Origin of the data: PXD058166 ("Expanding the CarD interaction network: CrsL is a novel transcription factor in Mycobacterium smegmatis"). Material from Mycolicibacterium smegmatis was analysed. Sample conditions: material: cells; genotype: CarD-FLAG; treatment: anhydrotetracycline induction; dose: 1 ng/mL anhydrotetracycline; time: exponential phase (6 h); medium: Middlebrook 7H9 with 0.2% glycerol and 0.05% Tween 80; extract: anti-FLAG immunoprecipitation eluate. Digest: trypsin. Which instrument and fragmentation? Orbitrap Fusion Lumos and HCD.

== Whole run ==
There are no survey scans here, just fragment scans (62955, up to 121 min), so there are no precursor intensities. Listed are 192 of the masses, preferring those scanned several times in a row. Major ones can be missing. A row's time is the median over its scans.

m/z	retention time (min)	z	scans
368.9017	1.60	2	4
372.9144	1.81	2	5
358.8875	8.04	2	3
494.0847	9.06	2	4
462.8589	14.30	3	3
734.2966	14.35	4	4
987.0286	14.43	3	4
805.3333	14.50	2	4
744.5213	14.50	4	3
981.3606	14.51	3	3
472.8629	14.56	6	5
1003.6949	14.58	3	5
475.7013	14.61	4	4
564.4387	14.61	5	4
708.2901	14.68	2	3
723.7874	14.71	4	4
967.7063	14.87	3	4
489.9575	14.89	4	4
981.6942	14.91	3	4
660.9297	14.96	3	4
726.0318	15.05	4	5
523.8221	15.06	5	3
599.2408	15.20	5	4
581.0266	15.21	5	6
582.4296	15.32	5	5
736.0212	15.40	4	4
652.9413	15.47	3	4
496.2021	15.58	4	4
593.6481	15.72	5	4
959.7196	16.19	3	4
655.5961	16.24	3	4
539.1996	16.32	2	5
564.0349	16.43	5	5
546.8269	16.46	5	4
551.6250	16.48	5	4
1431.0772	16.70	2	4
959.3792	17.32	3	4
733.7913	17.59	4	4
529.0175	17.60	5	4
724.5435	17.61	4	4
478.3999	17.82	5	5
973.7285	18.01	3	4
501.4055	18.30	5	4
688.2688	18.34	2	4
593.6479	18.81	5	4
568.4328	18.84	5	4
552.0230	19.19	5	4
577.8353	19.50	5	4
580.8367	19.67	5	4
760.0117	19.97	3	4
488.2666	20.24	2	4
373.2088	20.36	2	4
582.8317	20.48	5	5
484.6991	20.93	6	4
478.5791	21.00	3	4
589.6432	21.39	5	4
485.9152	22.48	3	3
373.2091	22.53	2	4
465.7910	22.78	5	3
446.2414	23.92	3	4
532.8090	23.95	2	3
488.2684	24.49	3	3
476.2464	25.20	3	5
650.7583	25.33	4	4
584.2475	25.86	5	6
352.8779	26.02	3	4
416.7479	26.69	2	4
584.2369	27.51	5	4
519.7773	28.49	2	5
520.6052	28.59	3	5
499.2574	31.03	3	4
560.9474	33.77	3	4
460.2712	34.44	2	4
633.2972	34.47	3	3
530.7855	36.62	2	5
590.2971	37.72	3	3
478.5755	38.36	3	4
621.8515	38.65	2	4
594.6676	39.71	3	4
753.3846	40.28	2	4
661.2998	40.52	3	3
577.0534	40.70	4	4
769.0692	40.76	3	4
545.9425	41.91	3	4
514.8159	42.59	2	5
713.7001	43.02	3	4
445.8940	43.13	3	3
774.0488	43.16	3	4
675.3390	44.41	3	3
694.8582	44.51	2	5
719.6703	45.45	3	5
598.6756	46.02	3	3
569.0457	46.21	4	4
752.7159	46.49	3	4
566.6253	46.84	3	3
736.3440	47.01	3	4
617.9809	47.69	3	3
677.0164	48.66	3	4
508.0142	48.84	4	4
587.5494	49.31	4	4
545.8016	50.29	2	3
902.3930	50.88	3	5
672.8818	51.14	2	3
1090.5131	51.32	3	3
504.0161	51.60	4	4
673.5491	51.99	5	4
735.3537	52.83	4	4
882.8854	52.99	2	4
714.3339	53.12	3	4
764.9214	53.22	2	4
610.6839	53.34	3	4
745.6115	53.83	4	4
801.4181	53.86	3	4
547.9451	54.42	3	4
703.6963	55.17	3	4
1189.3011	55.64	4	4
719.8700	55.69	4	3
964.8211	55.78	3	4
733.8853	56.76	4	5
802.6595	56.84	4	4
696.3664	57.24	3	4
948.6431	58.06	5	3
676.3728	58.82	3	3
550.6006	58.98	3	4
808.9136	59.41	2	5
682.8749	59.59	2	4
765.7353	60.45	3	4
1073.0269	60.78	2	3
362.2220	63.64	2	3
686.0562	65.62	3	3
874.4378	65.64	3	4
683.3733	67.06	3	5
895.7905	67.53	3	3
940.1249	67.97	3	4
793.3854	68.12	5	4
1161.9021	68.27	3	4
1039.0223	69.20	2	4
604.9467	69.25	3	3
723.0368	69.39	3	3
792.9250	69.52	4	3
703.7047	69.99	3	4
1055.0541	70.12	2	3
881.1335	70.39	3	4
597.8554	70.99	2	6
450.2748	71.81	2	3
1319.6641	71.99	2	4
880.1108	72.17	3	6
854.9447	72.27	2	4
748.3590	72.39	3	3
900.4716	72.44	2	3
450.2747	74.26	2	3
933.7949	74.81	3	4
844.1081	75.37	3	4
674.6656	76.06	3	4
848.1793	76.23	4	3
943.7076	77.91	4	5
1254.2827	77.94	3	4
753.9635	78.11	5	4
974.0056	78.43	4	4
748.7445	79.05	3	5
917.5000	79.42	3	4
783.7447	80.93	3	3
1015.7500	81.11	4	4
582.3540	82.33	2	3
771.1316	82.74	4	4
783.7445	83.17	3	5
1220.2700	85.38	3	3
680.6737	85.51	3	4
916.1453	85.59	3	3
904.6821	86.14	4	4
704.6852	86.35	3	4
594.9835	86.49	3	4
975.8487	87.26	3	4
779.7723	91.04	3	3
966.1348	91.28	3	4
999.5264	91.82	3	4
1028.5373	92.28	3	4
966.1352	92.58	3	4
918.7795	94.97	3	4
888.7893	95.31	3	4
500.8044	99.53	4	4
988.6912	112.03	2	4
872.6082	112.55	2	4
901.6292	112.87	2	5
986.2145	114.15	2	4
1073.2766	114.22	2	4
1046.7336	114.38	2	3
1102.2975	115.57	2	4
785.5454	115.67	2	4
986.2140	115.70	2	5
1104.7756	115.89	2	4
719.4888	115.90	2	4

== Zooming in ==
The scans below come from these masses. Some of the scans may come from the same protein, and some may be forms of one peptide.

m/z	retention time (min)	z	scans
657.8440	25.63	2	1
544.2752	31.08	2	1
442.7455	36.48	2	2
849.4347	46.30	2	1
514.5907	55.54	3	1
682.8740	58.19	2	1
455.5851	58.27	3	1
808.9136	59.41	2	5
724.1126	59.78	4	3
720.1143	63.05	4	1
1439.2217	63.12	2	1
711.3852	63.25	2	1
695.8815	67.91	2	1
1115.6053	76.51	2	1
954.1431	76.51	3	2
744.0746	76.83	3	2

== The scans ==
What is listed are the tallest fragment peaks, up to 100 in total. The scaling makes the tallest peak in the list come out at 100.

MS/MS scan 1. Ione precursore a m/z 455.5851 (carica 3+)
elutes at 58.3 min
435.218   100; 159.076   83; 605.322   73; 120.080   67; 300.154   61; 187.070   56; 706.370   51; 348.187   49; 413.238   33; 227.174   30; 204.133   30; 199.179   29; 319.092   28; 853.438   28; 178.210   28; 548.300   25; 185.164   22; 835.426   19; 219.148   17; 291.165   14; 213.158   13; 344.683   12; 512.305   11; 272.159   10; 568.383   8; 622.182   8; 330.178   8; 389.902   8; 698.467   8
Annotated peaks: 204.133 is y(2) +GK; 291.165 is y(3) +S; 348.187 is y(4) +G; 435.218 is y(5) +S; 548.300 is y(6) +L; 605.322 is y(7) +G; 706.370 is y(8) +T; 853.438 is y(9) +F; 187.070 is b(2) +DA; 300.154 is b(3) +L; 413.238 is b(4) +I; 512.305 is b(5) +V; 330.178 is y(4)-H2O; 344.683 is y(8)-H2O++; 835.426 is y(9)-H2O; 159.076 is a(2); 272.159 is a(3); 185.164 is internal IV-CO; 199.179 is internal LI-CO; 213.158 is internal IV; 227.174 is internal LI; 120.080 is imm(F)
Potential peptides: {"DALIVFTGLSGSGK": 0.99}

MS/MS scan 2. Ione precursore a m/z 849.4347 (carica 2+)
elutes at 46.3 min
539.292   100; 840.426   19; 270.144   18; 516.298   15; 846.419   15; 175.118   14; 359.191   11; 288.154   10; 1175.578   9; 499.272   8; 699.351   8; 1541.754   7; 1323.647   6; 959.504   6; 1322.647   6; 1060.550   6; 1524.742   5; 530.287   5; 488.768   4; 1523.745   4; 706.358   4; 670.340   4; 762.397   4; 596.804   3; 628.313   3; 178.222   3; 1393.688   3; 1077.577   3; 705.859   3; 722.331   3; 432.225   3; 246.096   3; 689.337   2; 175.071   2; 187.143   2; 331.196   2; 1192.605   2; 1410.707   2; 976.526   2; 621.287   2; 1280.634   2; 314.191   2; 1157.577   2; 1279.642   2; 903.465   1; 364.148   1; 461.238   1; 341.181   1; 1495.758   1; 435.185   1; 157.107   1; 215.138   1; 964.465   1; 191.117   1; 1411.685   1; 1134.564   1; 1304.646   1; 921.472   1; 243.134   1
Annotated peaks: 175.118 is y(1) +R; 516.298 is y(4) +GQR; 432.225 is y(7)++ +FAE; 976.526 is y(8) +I; 488.768 is y(8)++; 1077.577 is y(9) +T; 539.292 is y(9)++; 1192.605 is y(10) +D; 596.804 is y(10)++; 670.340 is y(11)++ +F; 1410.707 is y(12) +A; 705.859 is y(12)++; 762.397 is y(13)++ +L; 175.071 is b(2) +SS; 288.154 is b(3) +L; 359.191 is b(4) +A; 621.287 is b(6) +FD; 722.331 is b(7) +T; 1523.745 is b(14); 157.107 is y(1)-H2O; 314.191 is y(2)-NH3; 499.272 is y(4)-NH3; 628.313 is y(5)-NH3; 699.351 is y(6)-NH3; 846.419 is y(7)-NH3; 959.504 is y(8)-NH3; 1060.550 is y(9)-NH3; 530.287 is y(9)-H2O++; 1175.578 is y(10)-NH3; 1322.647 is y(11)-NH3; 1393.688 is y(12)-NH3; 270.144 is b(3)-H2O; 341.181 is b(4)-H2O; 964.465 is b(9)-H2O; 331.196 is a(4); 1495.758 is a(14); 840.426 is precursor-H2O++; 187.143 is internal TI-CO; 215.138 is internal TI; 364.148 is internal FDT; 435.185 is internal AFDT; 461.238 is internal IFAE; 706.358 is y(12)++ 13C; 1323.647 is y(11)-NH3 13C; 1524.742 is b(14) 13C
Potential peptides: {"SSLAFDTIFAEGQRR": 0.99}

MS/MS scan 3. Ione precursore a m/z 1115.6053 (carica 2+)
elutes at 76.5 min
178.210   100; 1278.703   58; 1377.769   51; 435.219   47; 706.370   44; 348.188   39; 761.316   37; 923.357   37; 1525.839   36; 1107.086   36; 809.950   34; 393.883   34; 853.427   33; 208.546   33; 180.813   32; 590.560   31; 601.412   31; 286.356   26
Compared with scan 1, the neutral mass is about 865.46 Da heavier. Recurring here: that scan's y(4), y(5) and y(8). Moved by the same mass: scan 1's b(4) to 1278.703 (b(12) here), b(5) to 1377.769 (b(13) here).
Annotated peaks: 348.188 is y(4); 435.219 is y(5) +S; 706.370 is y(8) +TGL; 1278.703 is b(12); 1377.769 is b(13) +V; 1107.086 is precursor-NH3++
Potential peptides: {"GVDLDLPRDALIVFTGLSGSGK": 0.60}

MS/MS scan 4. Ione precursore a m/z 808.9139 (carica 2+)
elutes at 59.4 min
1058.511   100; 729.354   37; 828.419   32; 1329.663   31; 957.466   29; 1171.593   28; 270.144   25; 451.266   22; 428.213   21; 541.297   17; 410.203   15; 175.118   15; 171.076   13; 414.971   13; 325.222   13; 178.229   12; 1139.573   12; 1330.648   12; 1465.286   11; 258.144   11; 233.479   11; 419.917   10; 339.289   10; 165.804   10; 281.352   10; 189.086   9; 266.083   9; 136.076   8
Annotated peaks: 175.118 is y(1) +R; 451.266 is y(3) +YL; 729.354 is y(5) +YD; 828.419 is y(6) +V; 957.466 is y(7) +E; 1058.511 is y(8) +T; 1171.593 is y(9) +I; 1329.663 is y(11) +GT; 189.086 is b(2) +ST; 171.076 is b(2)-H2O; 270.144 is b(3)-H2O; 428.213 is b(5)-H2O; 541.297 is b(6)-H2O; 258.144 is internal TVG; 136.076 is imm(Y)
Potential peptides: {"STVGTITEVYDYLR": 0.99}

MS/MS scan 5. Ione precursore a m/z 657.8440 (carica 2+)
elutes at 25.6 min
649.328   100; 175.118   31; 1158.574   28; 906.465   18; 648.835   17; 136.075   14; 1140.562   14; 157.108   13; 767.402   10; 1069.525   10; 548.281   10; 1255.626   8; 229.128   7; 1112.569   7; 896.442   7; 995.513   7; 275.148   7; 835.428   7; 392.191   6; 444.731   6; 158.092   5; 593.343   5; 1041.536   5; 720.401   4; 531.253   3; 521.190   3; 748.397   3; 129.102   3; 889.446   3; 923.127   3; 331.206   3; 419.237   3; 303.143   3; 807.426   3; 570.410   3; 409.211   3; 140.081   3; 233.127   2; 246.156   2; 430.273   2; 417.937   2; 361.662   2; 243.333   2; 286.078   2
Annotated peaks: 175.118 is y(1) +R; 246.156 is y(2) +A; 767.402 is y(7); 896.442 is y(8) +E; 995.513 is y(9) +V; 1158.574 is y(10) +Y; 419.237 is b(3) +RYV; 548.281 is b(4) +E; 748.397 is b(6) +SL; 835.428 is b(7) +S; 906.465 is b(8) +A; 1069.525 is b(9) +Y; 1140.562 is b(10) +A; 157.108 is y(1)-H2O; 158.092 is y(1)-NH3; 229.128 is y(2)-NH3; 392.191 is y(3)-NH3; 303.143 is b(2)-NH3; 531.253 is b(4)-NH3; 409.211 is b(7)-H2O++; 889.446 is b(8)-NH3; 444.731 is b(8)-H2O++; 720.401 is a(6); 1041.536 is a(9); 1112.569 is a(10); 648.835 is precursor-H2O++; 649.328 is precursor-NH3++; 136.075 is imm(Y)
Potential peptides: {"RYVESLSAYAR": 0.99}

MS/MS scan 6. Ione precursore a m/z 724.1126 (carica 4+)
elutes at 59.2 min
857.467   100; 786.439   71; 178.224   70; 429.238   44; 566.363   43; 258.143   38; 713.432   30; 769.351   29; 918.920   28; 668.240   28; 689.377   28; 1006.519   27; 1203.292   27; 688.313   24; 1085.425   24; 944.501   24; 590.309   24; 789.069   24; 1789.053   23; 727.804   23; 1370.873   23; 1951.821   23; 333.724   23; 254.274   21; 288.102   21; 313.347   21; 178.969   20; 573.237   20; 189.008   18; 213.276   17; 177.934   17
Annotated peaks: 590.309 is y(5); 689.377 is y(6) +V; 857.467 is y(8) +PA; 429.238 is y(8)++; 944.501 is y(9) +S; 769.351 is b(13)++; 918.920 is b(16)++ +IEG; 258.143 is y(2)-NH3
Potential peptides: {"QFLGQM[Oxidation]DKPDVDFIEGLSPAVSIDQK": 0.60}

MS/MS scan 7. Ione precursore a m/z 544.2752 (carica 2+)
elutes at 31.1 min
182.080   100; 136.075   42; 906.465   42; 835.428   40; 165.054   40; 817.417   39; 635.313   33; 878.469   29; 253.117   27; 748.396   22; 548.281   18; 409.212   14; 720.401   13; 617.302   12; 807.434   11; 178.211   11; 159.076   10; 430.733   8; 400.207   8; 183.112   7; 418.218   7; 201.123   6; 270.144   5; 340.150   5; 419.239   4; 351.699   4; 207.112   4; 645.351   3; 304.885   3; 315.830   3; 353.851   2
Against scan 5, this peptide measures about 227.14 Da lighter. Recurring here: that scan's b(3), b(4), b(6), b(7) and b(8).
Annotated peaks: 182.080 is y(1) +Y; 253.117 is y(2) +A; 340.150 is y(3) +S; 419.239 is b(3) +RYV; 548.281 is b(4) +E; 635.313 is b(5) +S; 748.396 is b(6) +L; 835.428 is b(7) +S; 418.218 is b(7)++; 906.465 is b(8) +A; 617.302 is b(5)-H2O; 817.417 is b(7)-H2O; 409.212 is b(7)-H2O++; 720.401 is a(6); 807.434 is a(7); 878.469 is a(8); 159.076 is internal SA; 183.112 is internal SL-H2O; 201.123 is internal SL; 136.075 is imm(Y)
Potential peptides: {"RYVESLSAY": 0.99}

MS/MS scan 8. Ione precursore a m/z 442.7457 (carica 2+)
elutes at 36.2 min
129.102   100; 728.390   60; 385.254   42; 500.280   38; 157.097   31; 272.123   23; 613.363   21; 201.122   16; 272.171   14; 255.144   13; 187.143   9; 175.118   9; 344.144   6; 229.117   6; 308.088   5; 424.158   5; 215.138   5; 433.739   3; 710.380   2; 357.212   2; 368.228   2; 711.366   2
Annotated peaks: 175.118 is y(1) +R; 272.171 is y(2) +P; 385.254 is y(3) +L; 500.280 is y(4) +D; 613.363 is y(5) +L; 728.390 is y(6) +D; 157.097 is b(2) +GV; 272.123 is b(3) +D; 255.144 is y(2)-NH3; 368.228 is y(3)-NH3; 711.366 is y(6)-NH3; 129.102 is a(2); 433.739 is precursor-H2O++; 201.122 is internal DL-CO; 229.117 is internal DL; 344.144 is internal DLD
Potential peptides: {"GVDLDLPR": 0.99}

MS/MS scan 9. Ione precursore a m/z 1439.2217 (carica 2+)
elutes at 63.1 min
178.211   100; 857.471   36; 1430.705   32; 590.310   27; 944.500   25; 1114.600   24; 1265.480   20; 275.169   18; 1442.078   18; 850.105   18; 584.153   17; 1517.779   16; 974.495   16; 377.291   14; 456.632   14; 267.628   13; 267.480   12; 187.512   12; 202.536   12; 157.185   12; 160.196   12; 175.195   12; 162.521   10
Annotated peaks: 275.169 is y(2) +QK; 590.310 is y(5) +SID; 857.471 is y(8) +PAV; 944.500 is y(9) +S; 1114.600 is y(11) +GL; 1430.705 is precursor-NH3++
Potential peptides: {"QFLGQMDKPDVDFIEGLSPAVSIDQK": 0.60}

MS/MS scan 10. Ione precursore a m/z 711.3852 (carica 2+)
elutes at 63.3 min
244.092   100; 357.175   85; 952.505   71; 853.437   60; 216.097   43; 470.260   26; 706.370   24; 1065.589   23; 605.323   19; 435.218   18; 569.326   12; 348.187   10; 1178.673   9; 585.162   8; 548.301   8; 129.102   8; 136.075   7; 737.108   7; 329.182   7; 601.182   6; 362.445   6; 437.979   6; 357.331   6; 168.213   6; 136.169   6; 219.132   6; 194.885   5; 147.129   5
Against scan 1, this peptide measures about 57.02 Da heavier. Recurring here: that scan's y(4), y(5), y(6), y(7), y(8) and y(9). Moved by the same mass: that scan's b(2) to 244.092, b(3) to 357.175, b(4) to 470.260, b(5) to 569.326.
Annotated peaks: 348.187 is y(4); 435.218 is y(5) +S; 548.301 is y(6) +L; 605.323 is y(7) +G; 706.370 is y(8) +T; 853.437 is y(9) +F; 952.505 is y(10) +V; 1065.589 is y(11) +I; 1178.673 is y(12) +L; 244.092 is b(2) +[Carbamidomethyl]-DA; 357.175 is b(3) +L; 470.260 is b(4) +I; 569.326 is b(5) +V; 129.102 is y(1)-H2O; 216.097 is a(2); 329.182 is a(3)
Potential peptides: {"[Carbamidomethyl]-DALIVFTGLSGSGK": 0.70}

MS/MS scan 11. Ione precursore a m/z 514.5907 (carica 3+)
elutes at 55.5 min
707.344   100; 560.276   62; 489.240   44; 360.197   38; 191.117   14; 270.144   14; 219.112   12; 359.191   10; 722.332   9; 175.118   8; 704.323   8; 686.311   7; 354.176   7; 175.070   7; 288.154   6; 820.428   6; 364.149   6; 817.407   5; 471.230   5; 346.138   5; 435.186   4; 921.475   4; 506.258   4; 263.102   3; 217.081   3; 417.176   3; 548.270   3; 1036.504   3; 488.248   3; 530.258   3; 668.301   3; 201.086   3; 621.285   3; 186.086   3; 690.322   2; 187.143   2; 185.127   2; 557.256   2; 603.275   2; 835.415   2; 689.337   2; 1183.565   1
Against scan 2, the neutral mass is about 156.10 Da lighter. Shared peaks include that scan's b(2), b(3), b(4), b(6), b(7) and y(1). Moved by the same mass, divided by the ion's charge: scan 2's y(4) to 360.197 (y(3) here), y(7)++ to 354.176 (y(6)++ here), y(8) to 820.428 (y(7) here), y(9) to 921.475 (y(8) here), y(10) to 1036.504 (y(9) here).
Annotated peaks: 175.118 is y(1) +R; 360.197 is y(3) +GQ; 489.240 is y(4) +E; 560.276 is y(5) +A; 707.344 is y(6) +F; 354.176 is y(6)++; 820.428 is y(7) +I; 921.475 is y(8) +T; 1036.504 is y(9) +D; 1183.565 is y(10) +F; 175.070 is b(2) +SS; 288.154 is b(3) +L; 359.191 is b(4) +A; 506.258 is b(5) +F; 621.285 is b(6) +D; 722.332 is b(7) +T; 835.415 is b(8) +I; 471.230 is y(4)-H2O; 689.337 is y(6)-H2O; 690.322 is y(6)-NH3; 270.144 is b(3)-H2O; 488.248 is b(5)-H2O; 603.275 is b(6)-H2O; 704.323 is b(7)-H2O; 817.407 is b(8)-H2O; 185.127 is internal LA; 186.086 is internal GQ; 191.117 is internal AF-CO; 201.086 is internal AE; 217.081 is internal DT; 219.112 is internal AF; 263.102 is internal FD; 346.138 is internal FDT-H2O; 364.149 is internal FDT; 435.186 is internal AFDT
Potential peptides: {"SSLAFDTIFAEGQR": 0.99}

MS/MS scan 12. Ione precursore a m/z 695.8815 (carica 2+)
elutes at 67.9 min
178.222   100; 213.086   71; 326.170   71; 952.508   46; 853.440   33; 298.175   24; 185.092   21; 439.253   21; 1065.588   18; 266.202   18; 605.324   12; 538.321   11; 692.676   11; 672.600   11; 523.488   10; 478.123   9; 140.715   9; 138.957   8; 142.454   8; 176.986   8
Annotated peaks: 605.324 is y(7); 853.440 is y(9) +FT; 952.508 is y(10) +V; 1065.588 is y(11) +I; 213.086 is b(2) +[Delta:H(2)C(2)]-DA; 326.170 is b(3) +L; 439.253 is b(4) +I; 538.321 is b(5) +V; 185.092 is a(2); 298.175 is a(3)
Potential peptides: {"[Delta:H(2)C(2)]-DALIVFTGLSGSGK": 0.35}

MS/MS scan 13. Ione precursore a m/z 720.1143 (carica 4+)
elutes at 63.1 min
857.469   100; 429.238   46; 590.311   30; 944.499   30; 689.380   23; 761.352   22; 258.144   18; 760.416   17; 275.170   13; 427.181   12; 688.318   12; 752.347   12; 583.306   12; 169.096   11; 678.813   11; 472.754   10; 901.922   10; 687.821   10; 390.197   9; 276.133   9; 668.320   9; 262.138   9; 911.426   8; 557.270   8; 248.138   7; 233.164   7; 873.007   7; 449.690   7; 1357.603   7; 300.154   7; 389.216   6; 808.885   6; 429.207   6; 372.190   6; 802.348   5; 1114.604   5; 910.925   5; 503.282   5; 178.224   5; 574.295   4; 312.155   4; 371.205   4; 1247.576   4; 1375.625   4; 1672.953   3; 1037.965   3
Annotated peaks: 275.170 is y(2) +QK; 390.197 is y(3) +D; 503.282 is y(4) +I; 590.311 is y(5) +S; 689.380 is y(6) +V; 760.416 is y(7) +A; 857.469 is y(8) +P; 429.238 is y(8)++; 944.499 is y(9) +S; 472.754 is y(9)++; 1114.604 is y(11) +GL; 276.133 is b(2) +QF; 389.216 is b(3) +L; 574.295 is b(5) +GQ; 687.821 is b(12)++; 761.352 is b(13)++ +F; 910.925 is b(16)++ +IEG; 258.144 is y(2)-NH3; 371.205 is b(3)-H2O; 372.190 is b(3)-NH3; 429.207 is b(4)-NH3; 557.270 is b(5)-NH3; 802.348 is b(7)-H2O; 1357.603 is b(12)-NH3; 678.813 is b(12)-H2O++; 752.347 is b(13)-H2O++; 808.885 is b(14)-H2O++; 901.922 is b(16)-H2O++; 248.138 is a(2); 169.096 is internal PA; 300.154 is internal IEG; 312.155 is internal PDV; 427.181 is internal PDVD; 583.306 is internal PAVSID; 688.318 is b(12)++ 13C; 911.426 is b(16)++ 13C
Potential peptides: {"QFLGQMDKPDVDFIEGLSPAVSIDQK": 0.99}

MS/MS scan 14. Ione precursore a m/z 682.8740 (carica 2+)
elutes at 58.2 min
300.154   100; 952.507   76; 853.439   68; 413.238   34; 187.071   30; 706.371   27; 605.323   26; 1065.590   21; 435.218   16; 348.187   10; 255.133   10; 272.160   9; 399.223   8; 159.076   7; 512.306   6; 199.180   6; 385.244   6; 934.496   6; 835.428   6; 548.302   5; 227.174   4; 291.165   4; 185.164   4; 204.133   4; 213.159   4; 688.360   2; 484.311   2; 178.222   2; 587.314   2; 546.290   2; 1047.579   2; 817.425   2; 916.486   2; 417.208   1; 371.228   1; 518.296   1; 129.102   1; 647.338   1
The same neutral mass as scan 1, at another charge and at about the same time. Shared peaks include that scan's y(2), y(3), y(4), y(5), y(6), y(7), y(8) and y(9).
Annotated peaks: 204.133 is y(2) +GK; 291.165 is y(3) +S; 348.187 is y(4) +G; 435.218 is y(5) +S; 548.302 is y(6) +L; 605.323 is y(7) +G; 706.371 is y(8) +T; 853.439 is y(9) +F; 952.507 is y(10) +V; 1065.590 is y(11) +I; 187.071 is b(2) +DA; 300.154 is b(3) +L; 413.238 is b(4) +I; 512.306 is b(5) +V; 129.102 is y(1)-H2O; 417.208 is y(5)-H2O; 587.314 is y(7)-H2O; 688.360 is y(8)-H2O; 835.428 is y(9)-H2O; 934.496 is y(10)-H2O; 1047.579 is y(11)-H2O; 159.076 is a(2); 272.160 is a(3); 385.244 is a(4); 484.311 is a(5); 185.164 is internal IV-CO; 199.180 is internal LI-CO; 213.159 is internal IV; 227.174 is internal LI
Potential peptides: {"DALIVFTGLSGSGK": 0.99}

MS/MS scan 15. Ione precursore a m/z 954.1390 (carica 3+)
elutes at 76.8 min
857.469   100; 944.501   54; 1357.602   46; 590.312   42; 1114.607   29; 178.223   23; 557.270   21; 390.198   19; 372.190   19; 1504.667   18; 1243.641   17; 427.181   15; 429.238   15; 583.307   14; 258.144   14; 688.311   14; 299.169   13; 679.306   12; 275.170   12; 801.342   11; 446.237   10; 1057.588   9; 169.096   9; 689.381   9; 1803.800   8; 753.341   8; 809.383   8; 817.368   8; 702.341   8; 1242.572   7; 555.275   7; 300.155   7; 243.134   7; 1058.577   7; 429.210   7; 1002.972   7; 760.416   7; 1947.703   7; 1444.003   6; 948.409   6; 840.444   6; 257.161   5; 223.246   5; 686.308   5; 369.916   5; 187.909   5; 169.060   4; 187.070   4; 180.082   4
Relative to scan 13, this peptide measures about 17.03 Da lighter. Recurring here: scan 13's y(3), y(5), y(6), y(7), y(8), y(8)++, y(9) and y(11). Shifted by that mass, divided by the ion's charge: that scan's b(3) to 372.190, b(5) to 557.270, b(12)++ to 679.306.
Annotated peaks: 275.170 is y(2) +QK; 390.198 is y(3) +D; 590.312 is y(5) +SI; 689.381 is y(6) +V; 760.416 is y(7) +A; 857.469 is y(8) +P; 429.238 is y(8)++; 944.501 is y(9) +S; 1057.588 is y(10) +L; 1114.607 is y(11) +G; 1243.641 is y(12) +E; 372.190 is b(3) +[Gln->pyro-Glu]-QFL; 429.210 is b(4) +G; 557.270 is b(5) +Q; 688.311 is b(6) +M; 1242.572 is b(11); 1357.602 is b(12) +D; 679.306 is b(12)++; 1504.667 is b(13) +F; 809.383 is b(14)++ +I; 257.161 is y(2)-H2O; 258.144 is y(2)-NH3; 840.444 is y(8)-NH3; 169.060 is internal EG-H2O; 169.096 is internal PA; 187.070 is internal EG; 243.134 is internal IE; 299.169 is internal LGQ; 300.155 is internal IEG; 427.181 is internal PDVD; 446.237 is internal FLGQ; 583.307 is internal PAVSID
Potential peptides: {"[Gln->pyro-Glu]-QFLGQMDKPDVDFIEGLSPAVSIDQK": 0.99}

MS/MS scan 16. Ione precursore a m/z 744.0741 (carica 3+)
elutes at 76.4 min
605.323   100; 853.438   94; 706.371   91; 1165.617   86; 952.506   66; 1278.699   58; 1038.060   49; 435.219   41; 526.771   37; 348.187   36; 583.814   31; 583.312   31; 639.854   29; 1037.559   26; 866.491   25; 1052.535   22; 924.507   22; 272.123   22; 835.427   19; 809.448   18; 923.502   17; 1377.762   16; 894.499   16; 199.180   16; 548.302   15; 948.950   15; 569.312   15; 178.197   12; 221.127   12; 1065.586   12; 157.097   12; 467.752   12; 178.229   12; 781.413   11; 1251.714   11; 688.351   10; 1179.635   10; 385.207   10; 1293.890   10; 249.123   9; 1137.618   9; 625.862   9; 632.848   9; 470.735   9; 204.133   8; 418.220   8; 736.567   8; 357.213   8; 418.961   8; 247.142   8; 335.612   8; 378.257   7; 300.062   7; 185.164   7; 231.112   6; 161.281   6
Relative to scan 1, the neutral mass is about 865.47 Da heavier. Shared peaks include scan 1's y(2), y(4), y(5), y(6), y(7), y(8) and y(9). Moved by the same mass: scan 1's b(2) to 1052.535 (b(10) here), b(3) to 1165.617 (b(11) here), b(4) to 1278.699 (b(12) here), b(5) to 1377.762 (b(13) here).
Annotated peaks: 204.133 is y(2) +GK; 348.187 is y(4) +GS; 435.219 is y(5) +S; 548.302 is y(6) +L; 605.323 is y(7) +G; 706.371 is y(8) +T; 853.438 is y(9) +F; 952.506 is y(10) +V; 1065.586 is y(11) +I; 809.448 is y(16)++; 923.502 is y(18)++ +DL; 1037.559 is y(20)++ +DL; 157.097 is b(2) +GV; 272.123 is b(3) +D; 385.207 is b(4) +L; 1052.535 is b(10); 526.771 is b(10)++; 1165.617 is b(11) +L; 583.312 is b(11)++; 1278.699 is b(12) +I; 639.854 is b(12)++; 1377.762 is b(13) +V; 835.427 is y(9)-H2O; 418.220 is y(9)-H2O++; 467.752 is y(10)-H2O++; 357.213 is a(4); 1137.618 is a(11); 221.127 is internal FT-CO; 231.112 is internal FT-H2O; 247.142 is internal VF; 249.123 is internal FT; 583.814 is b(11)++ 13C; 1038.060 is y(20)++ 13C
Potential peptides: {"GVDLDLPRDALIVFTGLSGSGK": 0.99}

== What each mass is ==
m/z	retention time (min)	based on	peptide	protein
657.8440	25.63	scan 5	RYVESLSAYAR	uvrA
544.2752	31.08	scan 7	RYVESLSAY	uvrA
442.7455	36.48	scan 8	GVDLDLPR	uvrA
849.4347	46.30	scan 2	SSLAFDTIFAEGQRR	uvrA
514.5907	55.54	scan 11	SSLAFDTIFAEGQR	uvrA
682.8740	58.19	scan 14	DALIVFTGLSGSGK	uvrA
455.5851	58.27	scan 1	DALIVFTGLSGSGK	uvrA
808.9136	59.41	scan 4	STVGTITEVYDYLR	uvrA
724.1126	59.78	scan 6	QFLGQM[Oxidation]DKPDVDFIEGLSPAVSIDQK (uncertain)	uvrA, if the peptide is right
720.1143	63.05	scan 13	QFLGQMDKPDVDFIEGLSPAVSIDQK	uvrA
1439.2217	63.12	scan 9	QFLGQMDKPDVDFIEGLSPAVSIDQK (uncertain)	uvrA, if the peptide is right
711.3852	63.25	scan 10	[Carbamidomethyl]-DALIVFTGLSGSGK (uncertain)	uvrA, if the peptide is right
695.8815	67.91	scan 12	[Delta:H(2)C(2)]-DALIVFTGLSGSGK (only a guess)	uvrA, if the peptide is right
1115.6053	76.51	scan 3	GVDLDLPRDALIVFTGLSGSGK (uncertain)	uvrA, if the peptide is right
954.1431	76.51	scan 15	[Gln->pyro-Glu]-QFLGQMDKPDVDFIEGLSPAVSIDQK	uvrA
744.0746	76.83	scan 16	GVDLDLPRDALIVFTGLSGSGK	uvrA

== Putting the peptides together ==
- Scans 1, 2, 4, 5, 7, 8, 11, 13, 14, 15 and 16: 9 peptides of UvrABC system protein A (uvrA, A0QYW4). These scans cover residues 17-89 and 97-110 of its 964 residues. Scans 3, 6, 9, 10 and 12 may belong here too.